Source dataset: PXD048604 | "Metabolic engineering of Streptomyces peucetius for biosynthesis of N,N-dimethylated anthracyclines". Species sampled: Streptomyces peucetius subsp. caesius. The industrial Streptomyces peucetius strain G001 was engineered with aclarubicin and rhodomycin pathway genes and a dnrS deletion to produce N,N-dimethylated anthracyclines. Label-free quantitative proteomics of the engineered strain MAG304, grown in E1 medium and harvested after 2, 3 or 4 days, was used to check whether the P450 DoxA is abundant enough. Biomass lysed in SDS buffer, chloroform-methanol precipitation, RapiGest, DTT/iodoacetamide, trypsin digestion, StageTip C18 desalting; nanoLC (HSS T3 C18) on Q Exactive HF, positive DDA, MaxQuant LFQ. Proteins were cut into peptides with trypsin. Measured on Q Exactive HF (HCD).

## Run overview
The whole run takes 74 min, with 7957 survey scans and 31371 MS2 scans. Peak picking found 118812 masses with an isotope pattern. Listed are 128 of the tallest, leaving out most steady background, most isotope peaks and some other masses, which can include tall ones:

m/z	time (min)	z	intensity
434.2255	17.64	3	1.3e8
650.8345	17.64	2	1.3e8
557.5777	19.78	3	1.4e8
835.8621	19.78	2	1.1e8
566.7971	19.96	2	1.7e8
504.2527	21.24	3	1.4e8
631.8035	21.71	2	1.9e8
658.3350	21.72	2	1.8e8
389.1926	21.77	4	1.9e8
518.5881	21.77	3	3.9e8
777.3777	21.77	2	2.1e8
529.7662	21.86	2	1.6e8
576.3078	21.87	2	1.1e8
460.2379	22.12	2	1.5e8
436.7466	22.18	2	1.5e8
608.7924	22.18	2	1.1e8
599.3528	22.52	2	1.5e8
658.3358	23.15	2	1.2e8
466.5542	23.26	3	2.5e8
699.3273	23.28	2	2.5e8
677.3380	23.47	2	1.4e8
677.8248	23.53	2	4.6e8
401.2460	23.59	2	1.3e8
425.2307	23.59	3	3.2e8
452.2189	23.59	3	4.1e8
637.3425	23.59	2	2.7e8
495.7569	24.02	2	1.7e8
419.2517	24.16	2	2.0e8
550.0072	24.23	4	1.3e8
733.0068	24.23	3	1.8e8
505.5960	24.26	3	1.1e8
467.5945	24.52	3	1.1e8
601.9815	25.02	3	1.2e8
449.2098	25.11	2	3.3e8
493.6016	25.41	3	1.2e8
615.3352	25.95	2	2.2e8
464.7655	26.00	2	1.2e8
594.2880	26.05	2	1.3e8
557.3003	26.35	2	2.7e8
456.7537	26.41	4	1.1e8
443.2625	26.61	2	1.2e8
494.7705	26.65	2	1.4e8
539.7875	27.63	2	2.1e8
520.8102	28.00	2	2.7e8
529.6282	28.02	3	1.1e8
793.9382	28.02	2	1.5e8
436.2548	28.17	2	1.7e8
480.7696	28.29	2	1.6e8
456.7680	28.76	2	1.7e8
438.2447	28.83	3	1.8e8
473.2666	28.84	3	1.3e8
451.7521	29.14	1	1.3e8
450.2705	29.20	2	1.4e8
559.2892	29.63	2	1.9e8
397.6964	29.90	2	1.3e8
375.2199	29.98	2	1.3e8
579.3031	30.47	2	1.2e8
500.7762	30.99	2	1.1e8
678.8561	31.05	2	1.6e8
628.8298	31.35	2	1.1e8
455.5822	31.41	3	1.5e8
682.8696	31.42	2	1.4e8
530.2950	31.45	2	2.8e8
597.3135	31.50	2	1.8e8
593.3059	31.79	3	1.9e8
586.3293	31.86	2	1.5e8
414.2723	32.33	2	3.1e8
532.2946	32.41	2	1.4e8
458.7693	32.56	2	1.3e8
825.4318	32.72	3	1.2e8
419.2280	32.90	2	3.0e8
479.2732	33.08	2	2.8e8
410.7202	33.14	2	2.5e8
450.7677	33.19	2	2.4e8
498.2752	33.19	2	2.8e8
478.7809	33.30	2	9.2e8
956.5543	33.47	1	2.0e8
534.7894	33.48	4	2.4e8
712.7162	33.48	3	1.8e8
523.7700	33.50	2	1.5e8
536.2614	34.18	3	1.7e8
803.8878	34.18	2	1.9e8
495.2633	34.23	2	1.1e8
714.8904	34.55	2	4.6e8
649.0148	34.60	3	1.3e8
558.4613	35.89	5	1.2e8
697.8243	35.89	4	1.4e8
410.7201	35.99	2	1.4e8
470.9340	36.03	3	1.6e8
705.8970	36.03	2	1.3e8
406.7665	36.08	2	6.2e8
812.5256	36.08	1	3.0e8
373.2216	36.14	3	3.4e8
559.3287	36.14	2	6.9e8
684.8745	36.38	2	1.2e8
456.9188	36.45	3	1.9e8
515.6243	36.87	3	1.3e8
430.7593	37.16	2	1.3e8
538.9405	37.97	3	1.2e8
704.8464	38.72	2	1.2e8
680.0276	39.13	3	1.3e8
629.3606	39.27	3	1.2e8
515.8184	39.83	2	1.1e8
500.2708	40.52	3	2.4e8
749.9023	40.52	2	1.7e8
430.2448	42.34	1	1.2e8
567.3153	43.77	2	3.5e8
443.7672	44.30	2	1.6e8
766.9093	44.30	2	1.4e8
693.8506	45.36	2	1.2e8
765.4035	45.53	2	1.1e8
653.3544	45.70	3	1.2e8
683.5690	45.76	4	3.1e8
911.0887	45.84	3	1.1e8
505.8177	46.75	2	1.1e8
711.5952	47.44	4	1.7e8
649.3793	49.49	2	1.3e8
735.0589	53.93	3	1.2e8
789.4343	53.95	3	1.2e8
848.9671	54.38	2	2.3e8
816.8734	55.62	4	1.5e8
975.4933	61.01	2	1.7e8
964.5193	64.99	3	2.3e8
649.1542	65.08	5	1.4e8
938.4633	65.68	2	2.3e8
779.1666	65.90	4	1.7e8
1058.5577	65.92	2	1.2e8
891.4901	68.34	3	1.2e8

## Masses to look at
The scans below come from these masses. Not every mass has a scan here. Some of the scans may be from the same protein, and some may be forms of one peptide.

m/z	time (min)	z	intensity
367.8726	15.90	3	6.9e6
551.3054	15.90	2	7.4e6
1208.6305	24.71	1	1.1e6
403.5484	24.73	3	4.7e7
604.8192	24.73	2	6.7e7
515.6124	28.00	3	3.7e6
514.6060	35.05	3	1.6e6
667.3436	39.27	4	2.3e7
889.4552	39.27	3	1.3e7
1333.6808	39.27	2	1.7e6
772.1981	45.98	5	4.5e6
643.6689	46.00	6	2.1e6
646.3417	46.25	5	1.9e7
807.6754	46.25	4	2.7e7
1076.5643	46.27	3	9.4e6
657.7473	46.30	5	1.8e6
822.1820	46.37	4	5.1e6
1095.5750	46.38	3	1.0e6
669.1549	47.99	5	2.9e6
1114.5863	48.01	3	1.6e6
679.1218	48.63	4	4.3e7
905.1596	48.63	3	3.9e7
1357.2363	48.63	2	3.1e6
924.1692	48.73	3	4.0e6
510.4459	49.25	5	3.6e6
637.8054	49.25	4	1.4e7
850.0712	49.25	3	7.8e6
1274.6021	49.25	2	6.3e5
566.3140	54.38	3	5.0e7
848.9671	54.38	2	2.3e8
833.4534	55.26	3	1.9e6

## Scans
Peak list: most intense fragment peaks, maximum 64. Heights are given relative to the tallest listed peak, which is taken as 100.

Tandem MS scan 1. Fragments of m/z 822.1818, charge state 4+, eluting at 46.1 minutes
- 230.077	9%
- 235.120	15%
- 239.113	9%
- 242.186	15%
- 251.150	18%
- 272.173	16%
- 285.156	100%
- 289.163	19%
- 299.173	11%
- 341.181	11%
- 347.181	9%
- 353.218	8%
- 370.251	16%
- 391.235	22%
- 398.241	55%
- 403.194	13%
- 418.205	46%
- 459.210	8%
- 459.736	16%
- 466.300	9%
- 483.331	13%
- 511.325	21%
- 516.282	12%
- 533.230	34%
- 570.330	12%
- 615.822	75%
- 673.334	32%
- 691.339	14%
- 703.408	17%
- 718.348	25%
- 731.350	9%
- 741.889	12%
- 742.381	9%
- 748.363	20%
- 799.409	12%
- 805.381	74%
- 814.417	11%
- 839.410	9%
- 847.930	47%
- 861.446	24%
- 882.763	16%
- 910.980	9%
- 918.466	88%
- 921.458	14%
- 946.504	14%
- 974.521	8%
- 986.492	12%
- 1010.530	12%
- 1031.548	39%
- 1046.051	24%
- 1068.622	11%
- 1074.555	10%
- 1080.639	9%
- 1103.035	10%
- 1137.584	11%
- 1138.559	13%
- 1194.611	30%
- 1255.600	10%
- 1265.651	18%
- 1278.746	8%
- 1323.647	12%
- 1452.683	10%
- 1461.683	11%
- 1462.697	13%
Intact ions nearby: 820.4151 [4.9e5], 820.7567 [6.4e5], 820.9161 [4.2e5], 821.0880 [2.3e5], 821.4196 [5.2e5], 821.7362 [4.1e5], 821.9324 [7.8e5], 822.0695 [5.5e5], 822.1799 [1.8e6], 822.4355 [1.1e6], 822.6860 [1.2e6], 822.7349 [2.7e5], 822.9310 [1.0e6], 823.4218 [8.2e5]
Assignments: no assignments
Peptide call: no confident match

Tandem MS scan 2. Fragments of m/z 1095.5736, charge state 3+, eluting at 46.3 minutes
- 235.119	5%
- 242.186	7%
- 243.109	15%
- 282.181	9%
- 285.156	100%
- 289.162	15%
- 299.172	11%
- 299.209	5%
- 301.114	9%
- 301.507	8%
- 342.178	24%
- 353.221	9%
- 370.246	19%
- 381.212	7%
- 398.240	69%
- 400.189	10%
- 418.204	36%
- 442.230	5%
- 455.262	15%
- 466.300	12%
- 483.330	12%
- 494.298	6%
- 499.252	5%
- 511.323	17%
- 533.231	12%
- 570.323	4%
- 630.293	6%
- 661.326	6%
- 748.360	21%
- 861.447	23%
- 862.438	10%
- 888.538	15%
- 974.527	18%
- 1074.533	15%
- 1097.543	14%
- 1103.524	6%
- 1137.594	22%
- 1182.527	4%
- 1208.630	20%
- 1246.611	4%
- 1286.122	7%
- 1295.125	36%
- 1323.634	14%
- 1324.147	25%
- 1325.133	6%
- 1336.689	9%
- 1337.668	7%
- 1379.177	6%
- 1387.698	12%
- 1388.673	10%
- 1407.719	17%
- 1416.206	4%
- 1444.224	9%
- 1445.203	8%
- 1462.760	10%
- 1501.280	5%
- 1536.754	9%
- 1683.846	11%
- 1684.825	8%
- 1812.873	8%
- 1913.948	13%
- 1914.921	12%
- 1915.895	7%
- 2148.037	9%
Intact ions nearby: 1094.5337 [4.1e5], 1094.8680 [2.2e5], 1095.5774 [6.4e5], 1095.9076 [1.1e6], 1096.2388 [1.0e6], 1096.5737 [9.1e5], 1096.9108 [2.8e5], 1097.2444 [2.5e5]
Assignments: [(289.16, "y3"), (418.20, "y4"), (533.23, "y5"), (661.33, "y6"), (748.36, "y7"), (861.45, "y8"), (974.53, "y9"), (1137.59, "y10"), (1208.63, "y11"), (1336.69, "y12"), (1407.72, "y13"), (1536.75, "y14"), (1683.85, "y15"), (1812.87, "y16"), (1913.95, "y17"), (2148.04, "y19"), (1074.53, "y19(2+)"), (1246.61, "y23(2+)"), (1295.13, "y24(2+)"), (1387.70, "y25(2+)"), (1444.22, "y26(2+)"), (285.16, "b3"), (398.24, "b4"), (511.32, "b5"), (400.19, "y4-18"), (1286.12, "y24-18(2+)"), (1379.18, "y25-17(2+)"), (381.21, "b4-17"), (494.30, "b5-17"), (370.25, "a4"), (483.33, "a5"), (235.12, "int PH"), (299.21, "int IK[Carbamidomethyl]"), (442.23, "int PGSVT")]
Peptide call: GQVIIK[Carbamidomethyl]PGSVTPHTEFEAQAYILSKDEGGR
Conf.: moderate, 70%
Alternative assignments: anything else - very low, 30%

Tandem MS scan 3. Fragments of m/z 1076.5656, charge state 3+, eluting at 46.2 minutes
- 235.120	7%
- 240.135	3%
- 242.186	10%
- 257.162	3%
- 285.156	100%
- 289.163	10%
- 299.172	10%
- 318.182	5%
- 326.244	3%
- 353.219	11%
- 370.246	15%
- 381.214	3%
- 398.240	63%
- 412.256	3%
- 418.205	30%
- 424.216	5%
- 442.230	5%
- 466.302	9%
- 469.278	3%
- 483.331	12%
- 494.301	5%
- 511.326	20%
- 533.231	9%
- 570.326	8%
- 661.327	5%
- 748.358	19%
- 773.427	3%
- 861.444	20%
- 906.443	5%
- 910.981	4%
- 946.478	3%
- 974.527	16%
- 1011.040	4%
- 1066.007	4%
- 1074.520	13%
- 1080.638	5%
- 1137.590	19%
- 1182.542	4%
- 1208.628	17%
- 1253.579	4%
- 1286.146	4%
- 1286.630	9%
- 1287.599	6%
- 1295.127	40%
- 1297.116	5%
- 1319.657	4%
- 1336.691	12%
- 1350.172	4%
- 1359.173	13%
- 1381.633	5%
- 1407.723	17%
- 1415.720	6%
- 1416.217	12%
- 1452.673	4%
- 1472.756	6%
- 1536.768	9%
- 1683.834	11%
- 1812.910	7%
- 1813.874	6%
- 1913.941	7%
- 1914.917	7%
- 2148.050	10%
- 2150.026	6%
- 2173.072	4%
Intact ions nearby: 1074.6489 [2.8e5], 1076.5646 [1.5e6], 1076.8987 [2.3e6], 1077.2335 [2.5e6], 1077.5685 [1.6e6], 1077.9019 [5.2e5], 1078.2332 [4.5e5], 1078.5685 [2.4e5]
Assignments: [(289.16, "y3"), (418.21, "y4"), (533.23, "y5"), (661.33, "y6"), (748.36, "y7"), (861.44, "y8"), (974.53, "y9"), (1137.59, "y10"), (1208.63, "y11"), (1336.69, "y12"), (1407.72, "y13"), (1536.77, "y14"), (1683.83, "y15"), (1913.94, "y17"), (2148.05, "y19"), (1074.52, "y19(2+)"), (1295.13, "y24(2+)"), (1359.17, "y25(2+)"), (1415.72, "y26(2+)"), (285.16, "b3"), (398.24, "b4"), (511.33, "b5"), (1080.64, "b11"), (910.98, "b17(2+)"), (1319.66, "y12-17"), (1066.01, "y19-17(2+)"), (1286.63, "y24-17(2+)"), (1350.17, "y25-18(2+)"), (381.21, "b4-17"), (494.30, "b5-17"), (257.16, "a3"), (370.25, "a4"), (483.33, "a5"), (235.12, "int PH"), (242.19, "int IK"), (326.24, "int VII"), (442.23, "int PGSVT"), (1416.22, "y26(2+) 13C")]
Peptide call: GQVIIKPGSVTPHTEFEAQAYILSKDEGGR
Conf.: very high, 99%

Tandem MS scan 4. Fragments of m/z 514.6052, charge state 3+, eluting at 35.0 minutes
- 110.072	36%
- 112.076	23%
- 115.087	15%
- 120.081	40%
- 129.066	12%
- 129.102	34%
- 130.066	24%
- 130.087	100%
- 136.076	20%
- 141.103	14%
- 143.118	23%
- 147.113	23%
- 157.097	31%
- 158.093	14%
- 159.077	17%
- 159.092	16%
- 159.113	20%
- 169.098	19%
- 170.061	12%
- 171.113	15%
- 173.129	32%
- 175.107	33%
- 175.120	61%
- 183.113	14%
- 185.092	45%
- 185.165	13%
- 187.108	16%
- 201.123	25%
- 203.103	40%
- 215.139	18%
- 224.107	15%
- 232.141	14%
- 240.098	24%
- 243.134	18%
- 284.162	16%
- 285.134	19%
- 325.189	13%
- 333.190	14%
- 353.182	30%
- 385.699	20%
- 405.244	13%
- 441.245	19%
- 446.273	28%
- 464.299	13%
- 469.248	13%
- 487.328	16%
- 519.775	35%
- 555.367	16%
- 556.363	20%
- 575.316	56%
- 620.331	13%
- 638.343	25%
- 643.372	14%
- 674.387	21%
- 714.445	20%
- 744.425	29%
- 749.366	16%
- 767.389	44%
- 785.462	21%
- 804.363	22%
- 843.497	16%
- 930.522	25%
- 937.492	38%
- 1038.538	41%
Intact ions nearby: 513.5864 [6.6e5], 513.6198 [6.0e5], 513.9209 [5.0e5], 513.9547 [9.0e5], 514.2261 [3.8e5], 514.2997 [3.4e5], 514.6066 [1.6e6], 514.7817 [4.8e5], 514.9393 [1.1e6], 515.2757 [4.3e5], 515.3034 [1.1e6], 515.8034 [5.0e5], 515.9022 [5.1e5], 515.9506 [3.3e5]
Assignments: [(147.11, "y1"), (638.34, "y4"), (767.39, "y5"), (937.49, "y7"), (469.25, "y7(2+)"), (1038.54, "y8"), (519.78, "y8(2+)"), (203.10, "b2"), (129.10, "y1-18"), (130.09, "y1-17"), (620.33, "y4-18"), (749.37, "y5-18"), (185.09, "b2-18"), (175.11, "a2"), (120.08, "F immonium")]
Peptide call: TTTTVTGIEM[Carbamidomethyl]FRK
Conf.: moderate, 70%
Alternative assignments: anything else - very low, 30%

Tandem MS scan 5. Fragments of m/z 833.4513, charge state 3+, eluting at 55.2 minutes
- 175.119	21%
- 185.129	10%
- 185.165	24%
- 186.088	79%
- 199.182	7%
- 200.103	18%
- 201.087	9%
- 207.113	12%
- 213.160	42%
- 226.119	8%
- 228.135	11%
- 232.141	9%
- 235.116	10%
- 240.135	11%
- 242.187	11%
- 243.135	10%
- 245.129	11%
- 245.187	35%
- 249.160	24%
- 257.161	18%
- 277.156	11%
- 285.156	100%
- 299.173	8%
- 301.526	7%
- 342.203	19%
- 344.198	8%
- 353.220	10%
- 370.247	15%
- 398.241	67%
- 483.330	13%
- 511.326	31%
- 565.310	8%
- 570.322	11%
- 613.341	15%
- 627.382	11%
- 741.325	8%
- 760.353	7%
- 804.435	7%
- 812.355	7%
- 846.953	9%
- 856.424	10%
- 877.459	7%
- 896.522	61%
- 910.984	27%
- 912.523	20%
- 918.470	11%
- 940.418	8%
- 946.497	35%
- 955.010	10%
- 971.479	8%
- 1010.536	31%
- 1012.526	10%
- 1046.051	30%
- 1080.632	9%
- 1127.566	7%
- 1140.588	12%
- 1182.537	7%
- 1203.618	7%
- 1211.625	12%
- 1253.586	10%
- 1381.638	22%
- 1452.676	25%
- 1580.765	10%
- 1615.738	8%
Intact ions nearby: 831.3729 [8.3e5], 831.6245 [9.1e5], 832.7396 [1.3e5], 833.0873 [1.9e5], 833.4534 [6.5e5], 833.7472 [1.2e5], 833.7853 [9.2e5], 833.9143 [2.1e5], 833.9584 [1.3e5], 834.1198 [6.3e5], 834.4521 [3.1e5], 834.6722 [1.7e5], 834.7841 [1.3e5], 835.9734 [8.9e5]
Against scan 3, this peptide measures about 729.34 Da lighter. The peaks in common include scan 3's b3, b4, b5 and b17(2+). Shifted by that mass: scan 3's y9 to 245.19 (y2 here).
Assignments: [(245.19, "y2"), (186.09, "b2"), (285.16, "b3"), (398.24, "b4"), (511.33, "b5"), (910.98, "b17(2+)"), (946.50, "b18(2+)"), (1010.54, "b19(2+)"), (1046.05, "b20(2+)"), (257.16, "a3"), (370.25, "a4"), (483.33, "a5"), (185.17, "int VI-28"), (200.10, "int AQ"), (201.09, "int EA"), (213.16, "int VI"), (228.14, "int QV"), (242.19, "int IK"), (249.16, "int YI-28"), (277.16, "int YI"), (741.33, "int PHTEFE")]
Peptide call: GQVIIKPGSVTPHTEFEAQAYIL
Conf.: high, 90%

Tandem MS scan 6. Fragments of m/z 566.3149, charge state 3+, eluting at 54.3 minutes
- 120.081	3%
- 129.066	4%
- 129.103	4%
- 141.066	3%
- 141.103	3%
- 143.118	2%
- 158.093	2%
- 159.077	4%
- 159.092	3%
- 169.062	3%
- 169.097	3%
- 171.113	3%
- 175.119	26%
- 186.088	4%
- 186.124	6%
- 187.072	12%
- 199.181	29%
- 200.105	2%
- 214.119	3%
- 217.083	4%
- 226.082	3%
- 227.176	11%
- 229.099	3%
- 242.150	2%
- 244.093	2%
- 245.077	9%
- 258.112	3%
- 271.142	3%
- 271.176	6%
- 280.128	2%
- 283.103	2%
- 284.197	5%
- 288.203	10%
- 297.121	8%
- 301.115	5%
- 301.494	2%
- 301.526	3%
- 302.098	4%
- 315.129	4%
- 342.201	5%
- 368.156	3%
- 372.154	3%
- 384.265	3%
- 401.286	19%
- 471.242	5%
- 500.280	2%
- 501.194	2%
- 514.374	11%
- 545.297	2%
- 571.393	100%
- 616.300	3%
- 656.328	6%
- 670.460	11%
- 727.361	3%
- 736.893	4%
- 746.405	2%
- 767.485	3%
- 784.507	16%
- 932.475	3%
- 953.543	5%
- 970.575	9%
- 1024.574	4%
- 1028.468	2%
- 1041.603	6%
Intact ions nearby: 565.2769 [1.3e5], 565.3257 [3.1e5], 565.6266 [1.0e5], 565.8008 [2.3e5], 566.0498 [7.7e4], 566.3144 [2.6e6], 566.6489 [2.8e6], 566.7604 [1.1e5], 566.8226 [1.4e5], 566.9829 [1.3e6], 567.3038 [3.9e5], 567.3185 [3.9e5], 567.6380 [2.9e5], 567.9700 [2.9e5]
Assignments: [(175.12, "y1"), (288.20, "y2"), (401.29, "y3"), (514.37, "y4"), (571.39, "y5"), (670.46, "y6"), (784.51, "y7"), (970.58, "y9"), (1041.60, "y10"), (227.18, "b2"), (342.20, "b3"), (471.24, "b4"), (656.33, "b6"), (727.36, "b7"), (158.09, "y1-17"), (271.18, "y2-17"), (384.27, "y3-17"), (767.49, "y7-17"), (953.54, "y9-17"), (1024.57, "y10-17"), (199.18, "a2"), (129.07, "int AG"), (143.12, "int GL-28"), (159.08, "int EG-28"), (169.06, "int EG-18"), (171.11, "int GL"), (186.09, "int GQ"), (186.12, "int NV-28"), (187.07, "int EG"), (200.11, "int QA"), (214.12, "int NV"), (217.08, "int DE-28"), (226.08, "int EN-18"), (244.09, "int EN"), (245.08, "int DE"), (271.14, "int NVG"), (283.10, "int GEN-18"), (284.20, "int GLL"), (297.12, "int EGQ-18"), (301.12, "int GEN"), (302.10, "int DEG"), (315.13, "int EGQ"), (372.15, "int AGEN")]
Peptide call: LLDEGQAGENVGLLLR
Conf.: very high, 99%

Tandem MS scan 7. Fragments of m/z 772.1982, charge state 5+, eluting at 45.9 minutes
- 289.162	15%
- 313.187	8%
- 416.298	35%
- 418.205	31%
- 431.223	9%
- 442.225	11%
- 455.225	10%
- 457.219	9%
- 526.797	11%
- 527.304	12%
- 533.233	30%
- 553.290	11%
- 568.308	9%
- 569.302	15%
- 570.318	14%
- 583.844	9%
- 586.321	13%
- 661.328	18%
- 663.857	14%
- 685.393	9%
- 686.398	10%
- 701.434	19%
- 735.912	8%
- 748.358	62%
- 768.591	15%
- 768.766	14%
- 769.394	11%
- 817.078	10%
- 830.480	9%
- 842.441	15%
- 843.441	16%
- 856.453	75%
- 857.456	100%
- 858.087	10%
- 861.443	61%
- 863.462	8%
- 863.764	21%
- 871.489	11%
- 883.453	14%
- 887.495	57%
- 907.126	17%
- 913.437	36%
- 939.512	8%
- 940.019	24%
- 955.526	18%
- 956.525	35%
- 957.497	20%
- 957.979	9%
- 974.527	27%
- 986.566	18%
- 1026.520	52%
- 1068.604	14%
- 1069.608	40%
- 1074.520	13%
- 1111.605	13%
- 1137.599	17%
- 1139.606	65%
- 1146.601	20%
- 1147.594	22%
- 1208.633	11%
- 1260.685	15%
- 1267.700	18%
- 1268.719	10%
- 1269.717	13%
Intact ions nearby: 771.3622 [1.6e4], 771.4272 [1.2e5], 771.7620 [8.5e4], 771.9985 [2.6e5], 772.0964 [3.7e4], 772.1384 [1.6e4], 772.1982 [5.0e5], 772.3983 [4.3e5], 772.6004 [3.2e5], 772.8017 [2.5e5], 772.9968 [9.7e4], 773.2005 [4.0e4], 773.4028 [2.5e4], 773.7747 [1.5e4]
Assignments: [(289.16, "y3"), (418.21, "y4"), (533.23, "y5"), (661.33, "y6"), (748.36, "y7"), (861.44, "y8"), (431.22, "y8(2+)"), (974.53, "y9"), (1137.60, "y10"), (569.30, "y10(2+)"), (1208.63, "y11"), (1074.52, "y19(2+)"), (863.76, "y24(3+)"), (913.44, "b8"), (457.22, "b8(2+)"), (1026.52, "b9"), (1139.61, "b10"), (1267.70, "b11"), (817.08, "b22(3+)"), (883.45, "b24(3+)"), (907.13, "b25(3+)"), (843.44, "y8-18"), (956.53, "y9-18"), (957.50, "y9-17"), (1111.61, "a10"), (768.59, "parent-17(5+)")]
Peptide call: EDVERGQVIIKPGSVTPHTEFEAQAYILSKDEGGR at M+1
Conf.: high, 90%

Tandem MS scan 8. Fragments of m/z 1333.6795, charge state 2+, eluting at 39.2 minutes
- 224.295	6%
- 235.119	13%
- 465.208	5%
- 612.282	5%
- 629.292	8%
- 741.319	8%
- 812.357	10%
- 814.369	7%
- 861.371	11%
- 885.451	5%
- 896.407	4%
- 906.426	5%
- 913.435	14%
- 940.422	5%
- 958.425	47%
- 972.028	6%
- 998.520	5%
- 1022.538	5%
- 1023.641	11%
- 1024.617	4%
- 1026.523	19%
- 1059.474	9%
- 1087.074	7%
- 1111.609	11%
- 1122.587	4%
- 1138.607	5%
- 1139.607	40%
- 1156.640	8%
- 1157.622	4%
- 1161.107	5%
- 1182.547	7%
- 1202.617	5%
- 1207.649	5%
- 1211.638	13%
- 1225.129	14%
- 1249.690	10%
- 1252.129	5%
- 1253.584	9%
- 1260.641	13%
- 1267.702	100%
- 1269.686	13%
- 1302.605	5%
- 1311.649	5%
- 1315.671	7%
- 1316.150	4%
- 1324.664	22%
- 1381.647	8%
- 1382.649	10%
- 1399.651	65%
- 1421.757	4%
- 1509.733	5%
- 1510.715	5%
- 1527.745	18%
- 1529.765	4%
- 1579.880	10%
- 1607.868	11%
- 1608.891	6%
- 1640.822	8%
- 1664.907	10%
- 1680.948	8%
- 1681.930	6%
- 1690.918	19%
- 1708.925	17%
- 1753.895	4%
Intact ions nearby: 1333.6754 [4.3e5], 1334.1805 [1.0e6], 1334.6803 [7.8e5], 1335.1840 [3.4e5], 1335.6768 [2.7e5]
Assignments: [(861.37, "y7"), (958.43, "y8"), (1059.47, "y9"), (1302.61, "y12"), (1399.65, "y13"), (1527.75, "y14"), (1640.82, "y15"), (1753.90, "y16"), (1211.64, "y22(2+)"), (629.29, "b5"), (814.37, "b7"), (913.44, "b8"), (1026.52, "b9"), (1139.61, "b10"), (1267.70, "b11"), (1421.76, "b13"), (1607.87, "b15"), (1708.93, "b16"), (972.03, "b18(2+)"), (1022.54, "b19(2+)"), (1087.07, "b20(2+)"), (1225.13, "b22(2+)"), (1260.64, "b23(2+)"), (940.42, "y8-18"), (1381.65, "y13-18"), (1382.65, "y13-17"), (1509.73, "y14-18"), (1510.72, "y14-17"), (1202.62, "y22-18(2+)"), (896.41, "b8-17"), (1122.59, "b10-17"), (1249.69, "b11-18"), (1690.92, "b16-18"), (1252.13, "b23-17(2+)"), (1111.61, "a10"), (1579.88, "a15"), (1324.66, "parent-18(2+)"), (235.12, "int PH"), (465.21, "int PHTE"), (612.28, "int PHTEF"), (741.32, "int PHTEFE")]
Peptide call: EDVERGQVIIKPGSVTPHTEFEAQ
Conf.: very high, 99%

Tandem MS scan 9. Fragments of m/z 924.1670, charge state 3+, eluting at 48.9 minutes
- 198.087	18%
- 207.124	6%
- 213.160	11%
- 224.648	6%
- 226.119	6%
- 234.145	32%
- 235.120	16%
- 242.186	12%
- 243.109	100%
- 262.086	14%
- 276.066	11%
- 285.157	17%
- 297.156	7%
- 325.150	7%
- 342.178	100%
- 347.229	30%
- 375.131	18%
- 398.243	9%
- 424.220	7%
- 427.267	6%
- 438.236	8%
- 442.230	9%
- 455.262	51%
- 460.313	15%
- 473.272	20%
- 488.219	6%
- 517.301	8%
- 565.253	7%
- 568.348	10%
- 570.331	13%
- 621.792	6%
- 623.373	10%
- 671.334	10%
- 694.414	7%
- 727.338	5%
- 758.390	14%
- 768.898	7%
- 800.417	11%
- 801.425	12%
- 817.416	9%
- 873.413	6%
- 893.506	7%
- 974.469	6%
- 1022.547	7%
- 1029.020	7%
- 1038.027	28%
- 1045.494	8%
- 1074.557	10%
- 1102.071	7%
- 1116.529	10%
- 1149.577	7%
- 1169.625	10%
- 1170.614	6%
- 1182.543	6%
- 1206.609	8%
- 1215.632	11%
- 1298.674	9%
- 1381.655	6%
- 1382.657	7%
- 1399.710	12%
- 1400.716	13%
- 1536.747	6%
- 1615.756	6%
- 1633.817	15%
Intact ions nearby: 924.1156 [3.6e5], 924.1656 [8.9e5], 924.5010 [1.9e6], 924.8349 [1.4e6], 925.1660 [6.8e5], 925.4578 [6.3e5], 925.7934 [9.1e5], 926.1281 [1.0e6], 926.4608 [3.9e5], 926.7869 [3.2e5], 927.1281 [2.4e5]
Assignments: [(234.15, "y2"), (347.23, "y3"), (460.31, "y4"), (623.37, "y5"), (694.41, "y6"), (893.51, "y8"), (1022.55, "y9"), (1169.63, "y10"), (1298.67, "y11"), (1399.71, "y12"), (1536.75, "y13"), (768.90, "y13(2+)"), (1633.82, "y14"), (817.42, "y14(2+)"), (1038.03, "y19(2+)"), (1102.07, "y20(2+)"), (243.11, "b2"), (342.18, "b3"), (455.26, "b4"), (568.35, "b5"), (801.43, "b15(2+)"), (1074.56, "b20(2+)"), (1029.02, "y19-18(2+)"), (325.15, "b3-17"), (438.24, "b4-17"), (427.27, "a4"), (207.12, "int PH-28"), (213.16, "int VI"), (235.12, "int PH"), (242.19, "int IK"), (442.23, "int PGSVT"), (1400.72, "y12 13C")]
Peptide call: [Carbamidomethyl]-GQVIIKPGSVTPHTEFEAQAYILSK
Conf.: moderate, 70%
Alternative assignments: anything else - very low, 30%

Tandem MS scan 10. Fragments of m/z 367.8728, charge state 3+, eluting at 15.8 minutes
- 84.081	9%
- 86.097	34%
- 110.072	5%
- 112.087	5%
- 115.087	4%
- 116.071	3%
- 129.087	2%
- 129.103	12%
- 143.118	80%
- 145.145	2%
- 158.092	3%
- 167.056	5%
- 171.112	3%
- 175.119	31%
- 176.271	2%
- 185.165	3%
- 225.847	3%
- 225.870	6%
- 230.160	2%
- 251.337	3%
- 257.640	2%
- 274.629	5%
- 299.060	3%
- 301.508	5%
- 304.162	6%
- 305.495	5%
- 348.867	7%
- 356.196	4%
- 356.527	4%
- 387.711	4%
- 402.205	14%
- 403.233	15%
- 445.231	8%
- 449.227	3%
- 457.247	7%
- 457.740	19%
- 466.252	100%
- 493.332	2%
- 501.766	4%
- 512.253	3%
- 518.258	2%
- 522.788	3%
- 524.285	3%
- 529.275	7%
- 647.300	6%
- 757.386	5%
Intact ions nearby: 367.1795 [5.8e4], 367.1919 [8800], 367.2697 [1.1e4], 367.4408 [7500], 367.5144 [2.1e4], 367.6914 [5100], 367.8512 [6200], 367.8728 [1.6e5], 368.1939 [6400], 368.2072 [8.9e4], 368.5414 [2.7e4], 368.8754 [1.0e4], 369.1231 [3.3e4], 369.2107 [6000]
Assignments: [(175.12, "y1"), (304.16, "y2"), (403.23, "y3"), (518.26, "y4"), (647.30, "y5"), (402.21, "y6(2+)"), (466.25, "y7(2+)"), (348.87, "y8(3+)"), (171.11, "b2"), (158.09, "y1-17"), (457.25, "y7-18(2+)"), (457.74, "y7-17(2+)"), (143.12, "a2"), (529.28, "int KRED"), (84.08, "K-17 immonium"), (86.10, "L/I immonium"), (112.09, "R-17 immonium")]
Peptide call: GIKREDVER
Conf.: very high, 99%

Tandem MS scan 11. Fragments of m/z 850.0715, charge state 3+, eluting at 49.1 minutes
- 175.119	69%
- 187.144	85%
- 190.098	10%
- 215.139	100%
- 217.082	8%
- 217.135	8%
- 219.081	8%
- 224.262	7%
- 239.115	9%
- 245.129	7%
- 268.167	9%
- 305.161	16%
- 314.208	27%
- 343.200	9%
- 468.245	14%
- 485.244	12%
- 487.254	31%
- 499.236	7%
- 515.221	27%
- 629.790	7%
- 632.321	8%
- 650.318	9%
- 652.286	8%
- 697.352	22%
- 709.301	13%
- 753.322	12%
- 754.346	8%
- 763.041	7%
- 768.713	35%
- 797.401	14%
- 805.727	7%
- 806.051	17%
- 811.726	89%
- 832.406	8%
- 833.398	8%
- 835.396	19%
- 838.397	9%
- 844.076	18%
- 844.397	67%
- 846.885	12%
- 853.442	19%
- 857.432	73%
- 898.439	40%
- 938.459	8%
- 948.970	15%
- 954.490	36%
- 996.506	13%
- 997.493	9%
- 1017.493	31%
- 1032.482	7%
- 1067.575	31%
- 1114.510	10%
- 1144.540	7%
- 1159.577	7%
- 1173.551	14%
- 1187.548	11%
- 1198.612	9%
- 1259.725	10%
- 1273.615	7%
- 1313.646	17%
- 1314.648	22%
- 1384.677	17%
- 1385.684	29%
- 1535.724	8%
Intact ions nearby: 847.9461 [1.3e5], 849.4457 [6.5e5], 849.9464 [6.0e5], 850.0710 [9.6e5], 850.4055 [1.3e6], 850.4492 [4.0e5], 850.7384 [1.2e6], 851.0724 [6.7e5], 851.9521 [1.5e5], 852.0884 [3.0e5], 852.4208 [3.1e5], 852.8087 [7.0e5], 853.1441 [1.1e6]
Assignments: [(175.12, "y1"), (485.24, "y3"), (632.32, "y4"), (857.43, "y6"), (898.44, "y13(2+)"), (948.97, "y14(2+)"), (1017.49, "y15(2+)"), (768.71, "y18(3+)"), (811.73, "y19(3+)"), (515.22, "b5"), (652.29, "b6"), (753.32, "b7"), (499.24, "b9(2+)"), (1144.54, "b10"), (629.79, "b11(2+)"), (1032.48, "b17(2+)"), (1187.55, "b19(2+)"), (305.16, "y2-17"), (996.51, "y7-17"), (1159.58, "y8-17"), (1273.62, "y9-17"), (217.08, "a2"), (844.08, "parent-18(3+)"), (844.40, "parent-17(3+)")]
Peptide call: DEGGRHTPFFNNYRPQFYFR
Conf.: very high, 99%

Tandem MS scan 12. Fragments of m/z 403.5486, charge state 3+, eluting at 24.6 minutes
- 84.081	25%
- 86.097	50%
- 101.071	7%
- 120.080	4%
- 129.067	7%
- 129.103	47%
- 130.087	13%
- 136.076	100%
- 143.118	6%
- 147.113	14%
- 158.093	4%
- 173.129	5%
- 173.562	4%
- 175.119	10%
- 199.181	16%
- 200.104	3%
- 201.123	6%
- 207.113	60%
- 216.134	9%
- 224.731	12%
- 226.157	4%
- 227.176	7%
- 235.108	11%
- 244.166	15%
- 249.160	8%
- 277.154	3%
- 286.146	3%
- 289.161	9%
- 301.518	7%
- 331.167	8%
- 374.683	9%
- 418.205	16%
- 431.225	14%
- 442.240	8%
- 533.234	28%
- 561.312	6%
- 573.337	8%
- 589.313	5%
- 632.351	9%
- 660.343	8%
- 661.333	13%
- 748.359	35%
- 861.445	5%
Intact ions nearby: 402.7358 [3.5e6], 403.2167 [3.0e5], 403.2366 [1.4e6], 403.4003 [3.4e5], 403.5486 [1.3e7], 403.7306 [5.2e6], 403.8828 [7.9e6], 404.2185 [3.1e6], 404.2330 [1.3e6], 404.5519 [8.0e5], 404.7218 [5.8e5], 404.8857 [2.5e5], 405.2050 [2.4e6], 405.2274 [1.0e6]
Relative to scan 3, this peptide measures about 2019.05 Da lighter. Shared peaks include scan 3's y3, y4, y5, y6, y7 and y8.
Assignments: [(175.12, "y1"), (289.16, "y3"), (418.21, "y4"), (533.23, "y5"), (661.33, "y6"), (331.17, "y6(2+)"), (748.36, "y7"), (374.68, "y7(2+)"), (861.45, "y8"), (431.23, "y8(2+)"), (235.11, "b2"), (158.09, "y1-17"), (207.11, "a2"), (173.13, "int LS-28"), (199.18, "int IL-28"), (201.12, "int LS"), (216.13, "int SK"), (227.18, "int IL"), (249.16, "int YI-28"), (277.15, "int YI"), (84.08, "K-17 immonium"), (86.10, "L/I immonium"), (136.08, "Y immonium")]
Peptide call: AYILSKDEGGR
Conf.: very high, 99%

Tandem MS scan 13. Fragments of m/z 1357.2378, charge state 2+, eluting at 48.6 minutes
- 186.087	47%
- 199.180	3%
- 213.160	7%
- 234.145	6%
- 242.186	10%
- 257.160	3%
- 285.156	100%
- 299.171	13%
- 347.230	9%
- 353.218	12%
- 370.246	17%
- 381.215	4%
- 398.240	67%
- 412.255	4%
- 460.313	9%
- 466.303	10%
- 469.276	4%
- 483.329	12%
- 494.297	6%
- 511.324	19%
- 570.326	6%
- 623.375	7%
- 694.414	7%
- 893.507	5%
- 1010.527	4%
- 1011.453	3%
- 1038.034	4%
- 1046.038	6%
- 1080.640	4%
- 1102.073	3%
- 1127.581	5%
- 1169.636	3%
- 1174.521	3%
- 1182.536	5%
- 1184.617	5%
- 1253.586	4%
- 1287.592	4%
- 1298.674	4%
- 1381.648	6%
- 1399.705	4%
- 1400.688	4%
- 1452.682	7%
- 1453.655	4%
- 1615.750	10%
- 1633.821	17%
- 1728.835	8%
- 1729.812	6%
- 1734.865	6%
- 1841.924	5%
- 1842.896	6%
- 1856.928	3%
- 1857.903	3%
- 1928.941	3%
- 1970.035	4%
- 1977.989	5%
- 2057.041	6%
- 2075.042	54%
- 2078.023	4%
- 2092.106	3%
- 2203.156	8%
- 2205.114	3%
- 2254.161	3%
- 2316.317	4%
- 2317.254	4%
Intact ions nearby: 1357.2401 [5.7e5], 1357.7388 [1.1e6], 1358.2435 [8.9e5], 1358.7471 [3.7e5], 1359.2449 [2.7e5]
Compared with scan 5, the neutral mass is about 215.13 Da heavier. Shared peaks include that scan's b2, b3, b4, b5, b19(2+) and b20(2+). Moved by the same mass: scan 5's y2 to 460.31 (y4 here).
Assignments: [(234.15, "y2"), (347.23, "y3"), (460.31, "y4"), (623.38, "y5"), (694.41, "y6"), (893.51, "y8"), (1298.67, "y11"), (1399.71, "y12"), (1633.82, "y14"), (1734.87, "y15"), (1977.99, "y18"), (2075.04, "y19"), (1038.03, "y19(2+)"), (2203.16, "y20"), (1102.07, "y20(2+)"), (186.09, "b2"), (285.16, "b3"), (398.24, "b4"), (511.32, "b5"), (1080.64, "b11"), (1010.53, "b19(2+)"), (1046.04, "b20(2+)"), (2254.16, "b21"), (1127.58, "b21(2+)"), (2057.04, "y19-18"), (381.22, "b4-17"), (494.30, "b5-17"), (257.16, "a3"), (370.25, "a4"), (483.33, "a5"), (213.16, "int VI"), (242.19, "int IK")]
Peptide call: GQVIIKPGSVTPHTEFEAQAYILSK
Conf.: very high, 99%

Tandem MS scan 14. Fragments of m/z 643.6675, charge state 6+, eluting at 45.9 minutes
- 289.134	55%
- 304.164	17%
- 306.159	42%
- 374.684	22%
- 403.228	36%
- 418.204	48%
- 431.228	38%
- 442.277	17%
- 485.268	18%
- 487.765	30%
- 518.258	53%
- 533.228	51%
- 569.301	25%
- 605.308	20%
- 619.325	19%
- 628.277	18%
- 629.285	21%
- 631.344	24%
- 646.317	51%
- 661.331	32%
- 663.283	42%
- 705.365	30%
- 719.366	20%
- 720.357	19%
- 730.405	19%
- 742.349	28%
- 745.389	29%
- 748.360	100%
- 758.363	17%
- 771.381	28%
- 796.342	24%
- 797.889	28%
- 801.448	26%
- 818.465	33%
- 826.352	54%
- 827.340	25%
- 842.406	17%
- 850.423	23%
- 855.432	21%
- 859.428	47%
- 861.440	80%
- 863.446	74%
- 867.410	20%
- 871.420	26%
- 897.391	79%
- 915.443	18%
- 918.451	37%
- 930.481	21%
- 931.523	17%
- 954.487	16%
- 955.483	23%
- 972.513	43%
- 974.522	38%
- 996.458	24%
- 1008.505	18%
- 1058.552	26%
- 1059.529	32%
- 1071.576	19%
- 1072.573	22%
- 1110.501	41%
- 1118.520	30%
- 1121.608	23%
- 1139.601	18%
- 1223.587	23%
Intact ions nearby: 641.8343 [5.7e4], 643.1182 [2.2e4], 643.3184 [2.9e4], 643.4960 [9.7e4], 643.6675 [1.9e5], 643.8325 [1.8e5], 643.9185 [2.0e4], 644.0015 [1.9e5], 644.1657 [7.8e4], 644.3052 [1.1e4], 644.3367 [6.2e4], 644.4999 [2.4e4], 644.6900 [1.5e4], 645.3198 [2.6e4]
Assignments: [(418.20, "y4"), (533.23, "y5"), (661.33, "y6"), (748.36, "y7"), (374.68, "y7(2+)"), (861.44, "y8"), (431.23, "y8(2+)"), (974.52, "y9"), (487.77, "y9(2+)"), (569.30, "y10(2+)"), (842.41, "y15(2+)"), (629.29, "b5"), (1139.60, "b10"), (1008.51, "b9-18"), (1121.61, "b10-18")]
Peptide call: EDVERGQVIIKPGSVTPHTEFEAQAYILSKDEGGR at M+1
Conf.: high, 90%

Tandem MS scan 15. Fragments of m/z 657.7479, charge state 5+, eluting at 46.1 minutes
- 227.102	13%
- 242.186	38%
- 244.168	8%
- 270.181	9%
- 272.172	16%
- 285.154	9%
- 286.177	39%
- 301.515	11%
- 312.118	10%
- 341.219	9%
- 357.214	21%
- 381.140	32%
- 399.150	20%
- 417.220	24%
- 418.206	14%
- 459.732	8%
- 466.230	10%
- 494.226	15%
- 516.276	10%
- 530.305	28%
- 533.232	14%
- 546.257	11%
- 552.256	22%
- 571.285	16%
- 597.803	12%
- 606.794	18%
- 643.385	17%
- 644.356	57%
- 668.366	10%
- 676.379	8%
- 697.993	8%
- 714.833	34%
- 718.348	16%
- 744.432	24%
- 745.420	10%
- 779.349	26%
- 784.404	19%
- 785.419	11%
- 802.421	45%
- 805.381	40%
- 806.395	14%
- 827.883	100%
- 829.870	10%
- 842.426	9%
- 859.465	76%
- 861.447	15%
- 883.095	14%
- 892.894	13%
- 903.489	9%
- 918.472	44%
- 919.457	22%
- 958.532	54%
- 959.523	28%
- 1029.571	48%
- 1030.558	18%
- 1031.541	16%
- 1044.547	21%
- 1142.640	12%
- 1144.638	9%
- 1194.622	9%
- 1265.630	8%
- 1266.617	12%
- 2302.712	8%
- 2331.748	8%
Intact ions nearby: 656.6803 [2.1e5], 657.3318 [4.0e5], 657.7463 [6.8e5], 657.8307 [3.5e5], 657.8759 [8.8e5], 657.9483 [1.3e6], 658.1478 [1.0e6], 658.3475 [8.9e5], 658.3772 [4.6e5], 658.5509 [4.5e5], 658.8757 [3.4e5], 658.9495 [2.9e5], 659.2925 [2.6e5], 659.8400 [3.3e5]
Assignments: [(418.21, "y4"), (533.23, "y5"), (718.35, "y6"), (805.38, "y7"), (918.47, "y8"), (459.73, "y8(2+)"), (1031.54, "y9"), (516.28, "y9(2+)"), (1194.62, "y10"), (597.80, "y10(2+)"), (1265.63, "y11"), (285.15, "b3"), (1266.62, "y23-17(2+)")]
Peptide call: GQVIIKPGSVTPHTEFEAQAYILSK[Carbamidomethyl]DEGGR
Conf.: low, 40%
Alternative assignments: anything else - low, 60%

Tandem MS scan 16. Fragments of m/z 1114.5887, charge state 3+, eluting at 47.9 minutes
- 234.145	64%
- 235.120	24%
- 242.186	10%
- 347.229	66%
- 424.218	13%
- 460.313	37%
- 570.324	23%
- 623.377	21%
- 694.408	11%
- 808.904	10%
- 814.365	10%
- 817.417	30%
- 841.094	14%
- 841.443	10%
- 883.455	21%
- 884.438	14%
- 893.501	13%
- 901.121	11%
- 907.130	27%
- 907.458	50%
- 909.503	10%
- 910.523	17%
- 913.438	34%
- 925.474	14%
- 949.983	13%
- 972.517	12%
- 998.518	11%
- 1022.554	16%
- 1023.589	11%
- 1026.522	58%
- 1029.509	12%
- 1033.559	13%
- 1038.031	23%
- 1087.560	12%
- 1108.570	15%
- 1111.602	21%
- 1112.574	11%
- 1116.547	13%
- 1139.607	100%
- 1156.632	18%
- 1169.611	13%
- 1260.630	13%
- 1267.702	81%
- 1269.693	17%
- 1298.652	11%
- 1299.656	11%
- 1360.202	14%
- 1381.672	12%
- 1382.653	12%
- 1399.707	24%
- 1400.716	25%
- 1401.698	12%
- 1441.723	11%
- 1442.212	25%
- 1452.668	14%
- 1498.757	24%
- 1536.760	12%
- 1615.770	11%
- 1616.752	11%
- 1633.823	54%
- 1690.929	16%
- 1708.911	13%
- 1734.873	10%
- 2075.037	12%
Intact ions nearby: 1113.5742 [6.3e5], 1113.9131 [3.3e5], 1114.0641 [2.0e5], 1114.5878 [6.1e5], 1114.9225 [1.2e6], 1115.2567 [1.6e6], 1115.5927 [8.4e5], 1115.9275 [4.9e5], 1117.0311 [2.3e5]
Against scan 13, the neutral mass is about 628.28 Da heavier. Shared peaks include that scan's y6, y8, y11, y12, y14, y15, y19 and y19(2+). Moved by the same mass: that scan's b2 to 814.37 (b7 here), b3 to 913.44 (b8 here), b4 to 1026.52 (b9 here), b5 to 1139.61 (b10 here), b11 to 1708.91 (b16 here).
Assignments: [(234.15, "y2"), (347.23, "y3"), (460.31, "y4"), (623.38, "y5"), (694.41, "y6"), (893.50, "y8"), (1022.55, "y9"), (1169.61, "y10"), (1298.65, "y11"), (1399.71, "y12"), (1536.76, "y13"), (1633.82, "y14"), (817.42, "y14(2+)"), (1734.87, "y15"), (2075.04, "y19"), (1038.03, "y19(2+)"), (814.37, "b7"), (913.44, "b8"), (1026.52, "b9"), (1139.61, "b10"), (1267.70, "b11"), (1708.91, "b16"), (1260.63, "b23(2+)"), (1360.20, "b25(2+)"), (1441.72, "b26(2+)"), (808.90, "y14-17(2+)"), (1029.51, "y19-17(2+)"), (1690.93, "b16-18"), (1108.57, "parent-18(3+)"), (235.12, "int PH"), (242.19, "int IK"), (1299.66, "y11 13C"), (1400.72, "y12 13C")]
Peptide call: EDVERGQVIIKPGSVTPHTEFEAQAYILSK
Conf.: very high, 99%

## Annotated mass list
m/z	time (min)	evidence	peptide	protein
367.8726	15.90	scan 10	GIKREDVER	tuf
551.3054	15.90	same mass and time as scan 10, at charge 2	GIKREDVER	tuf
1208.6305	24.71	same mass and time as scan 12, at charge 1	AYILSKDEGGR	tuf
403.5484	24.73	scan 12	AYILSKDEGGR	tuf
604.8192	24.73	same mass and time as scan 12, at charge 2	AYILSKDEGGR	tuf
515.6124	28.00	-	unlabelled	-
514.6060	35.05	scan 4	TTTTVTGIEM[Carbamidomethyl]FRK (uncertain)	tuf, if the peptide is right
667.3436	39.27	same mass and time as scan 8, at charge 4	EDVERGQVIIKPGSVTPHTEFEAQ	tuf
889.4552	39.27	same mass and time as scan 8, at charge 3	EDVERGQVIIKPGSVTPHTEFEAQ	tuf
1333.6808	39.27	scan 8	EDVERGQVIIKPGSVTPHTEFEAQ	tuf
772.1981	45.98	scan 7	EDVERGQVIIKPGSVTPHTEFEAQAYILSKDEGGR at M+1	tuf
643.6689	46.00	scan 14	EDVERGQVIIKPGSVTPHTEFEAQAYILSKDEGGR at M+1	tuf
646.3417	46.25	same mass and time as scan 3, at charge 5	GQVIIKPGSVTPHTEFEAQAYILSKDEGGR	tuf
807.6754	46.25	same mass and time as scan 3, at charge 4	GQVIIKPGSVTPHTEFEAQAYILSKDEGGR	tuf
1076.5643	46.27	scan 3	GQVIIKPGSVTPHTEFEAQAYILSKDEGGR	tuf
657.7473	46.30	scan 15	GQVIIKPGSVTPHTEFEAQAYILSK[Carbamidomethyl]DEGGR (only a guess)	tuf, if the peptide is right
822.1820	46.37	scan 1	unlabelled	-
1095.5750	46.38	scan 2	GQVIIK[Carbamidomethyl]PGSVTPHTEFEAQAYILSKDEGGR (uncertain)	tuf, if the peptide is right
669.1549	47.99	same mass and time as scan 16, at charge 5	EDVERGQVIIKPGSVTPHTEFEAQAYILSK	tuf
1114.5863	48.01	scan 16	EDVERGQVIIKPGSVTPHTEFEAQAYILSK	tuf
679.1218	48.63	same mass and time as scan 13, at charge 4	GQVIIKPGSVTPHTEFEAQAYILSK	tuf
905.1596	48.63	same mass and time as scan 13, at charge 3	GQVIIKPGSVTPHTEFEAQAYILSK	tuf
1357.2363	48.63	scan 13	GQVIIKPGSVTPHTEFEAQAYILSK	tuf
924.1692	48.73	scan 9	[Carbamidomethyl]-GQVIIKPGSVTPHTEFEAQAYILSK (uncertain)	tuf, if the peptide is right
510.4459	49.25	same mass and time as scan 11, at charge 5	DEGGRHTPFFNNYRPQFYFR	tuf
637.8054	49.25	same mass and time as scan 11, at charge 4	DEGGRHTPFFNNYRPQFYFR	tuf
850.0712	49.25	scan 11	DEGGRHTPFFNNYRPQFYFR	tuf
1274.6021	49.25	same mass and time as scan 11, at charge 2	DEGGRHTPFFNNYRPQFYFR	tuf
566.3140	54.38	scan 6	LLDEGQAGENVGLLLR	tuf
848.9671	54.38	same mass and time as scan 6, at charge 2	LLDEGQAGENVGLLLR	tuf
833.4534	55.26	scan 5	GQVIIKPGSVTPHTEFEAQAYIL	tuf

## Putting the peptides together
- Scans 3, 5, 6, 7, 8, 10, 11, 12, 13, 14 and 16: 10 peptides of Elongation factor Tu (tuf, A0ABY6ICY7). These scans cover residues 268-337 of its 397 residues. Scans 2, 4, 9 and 15 may belong here too.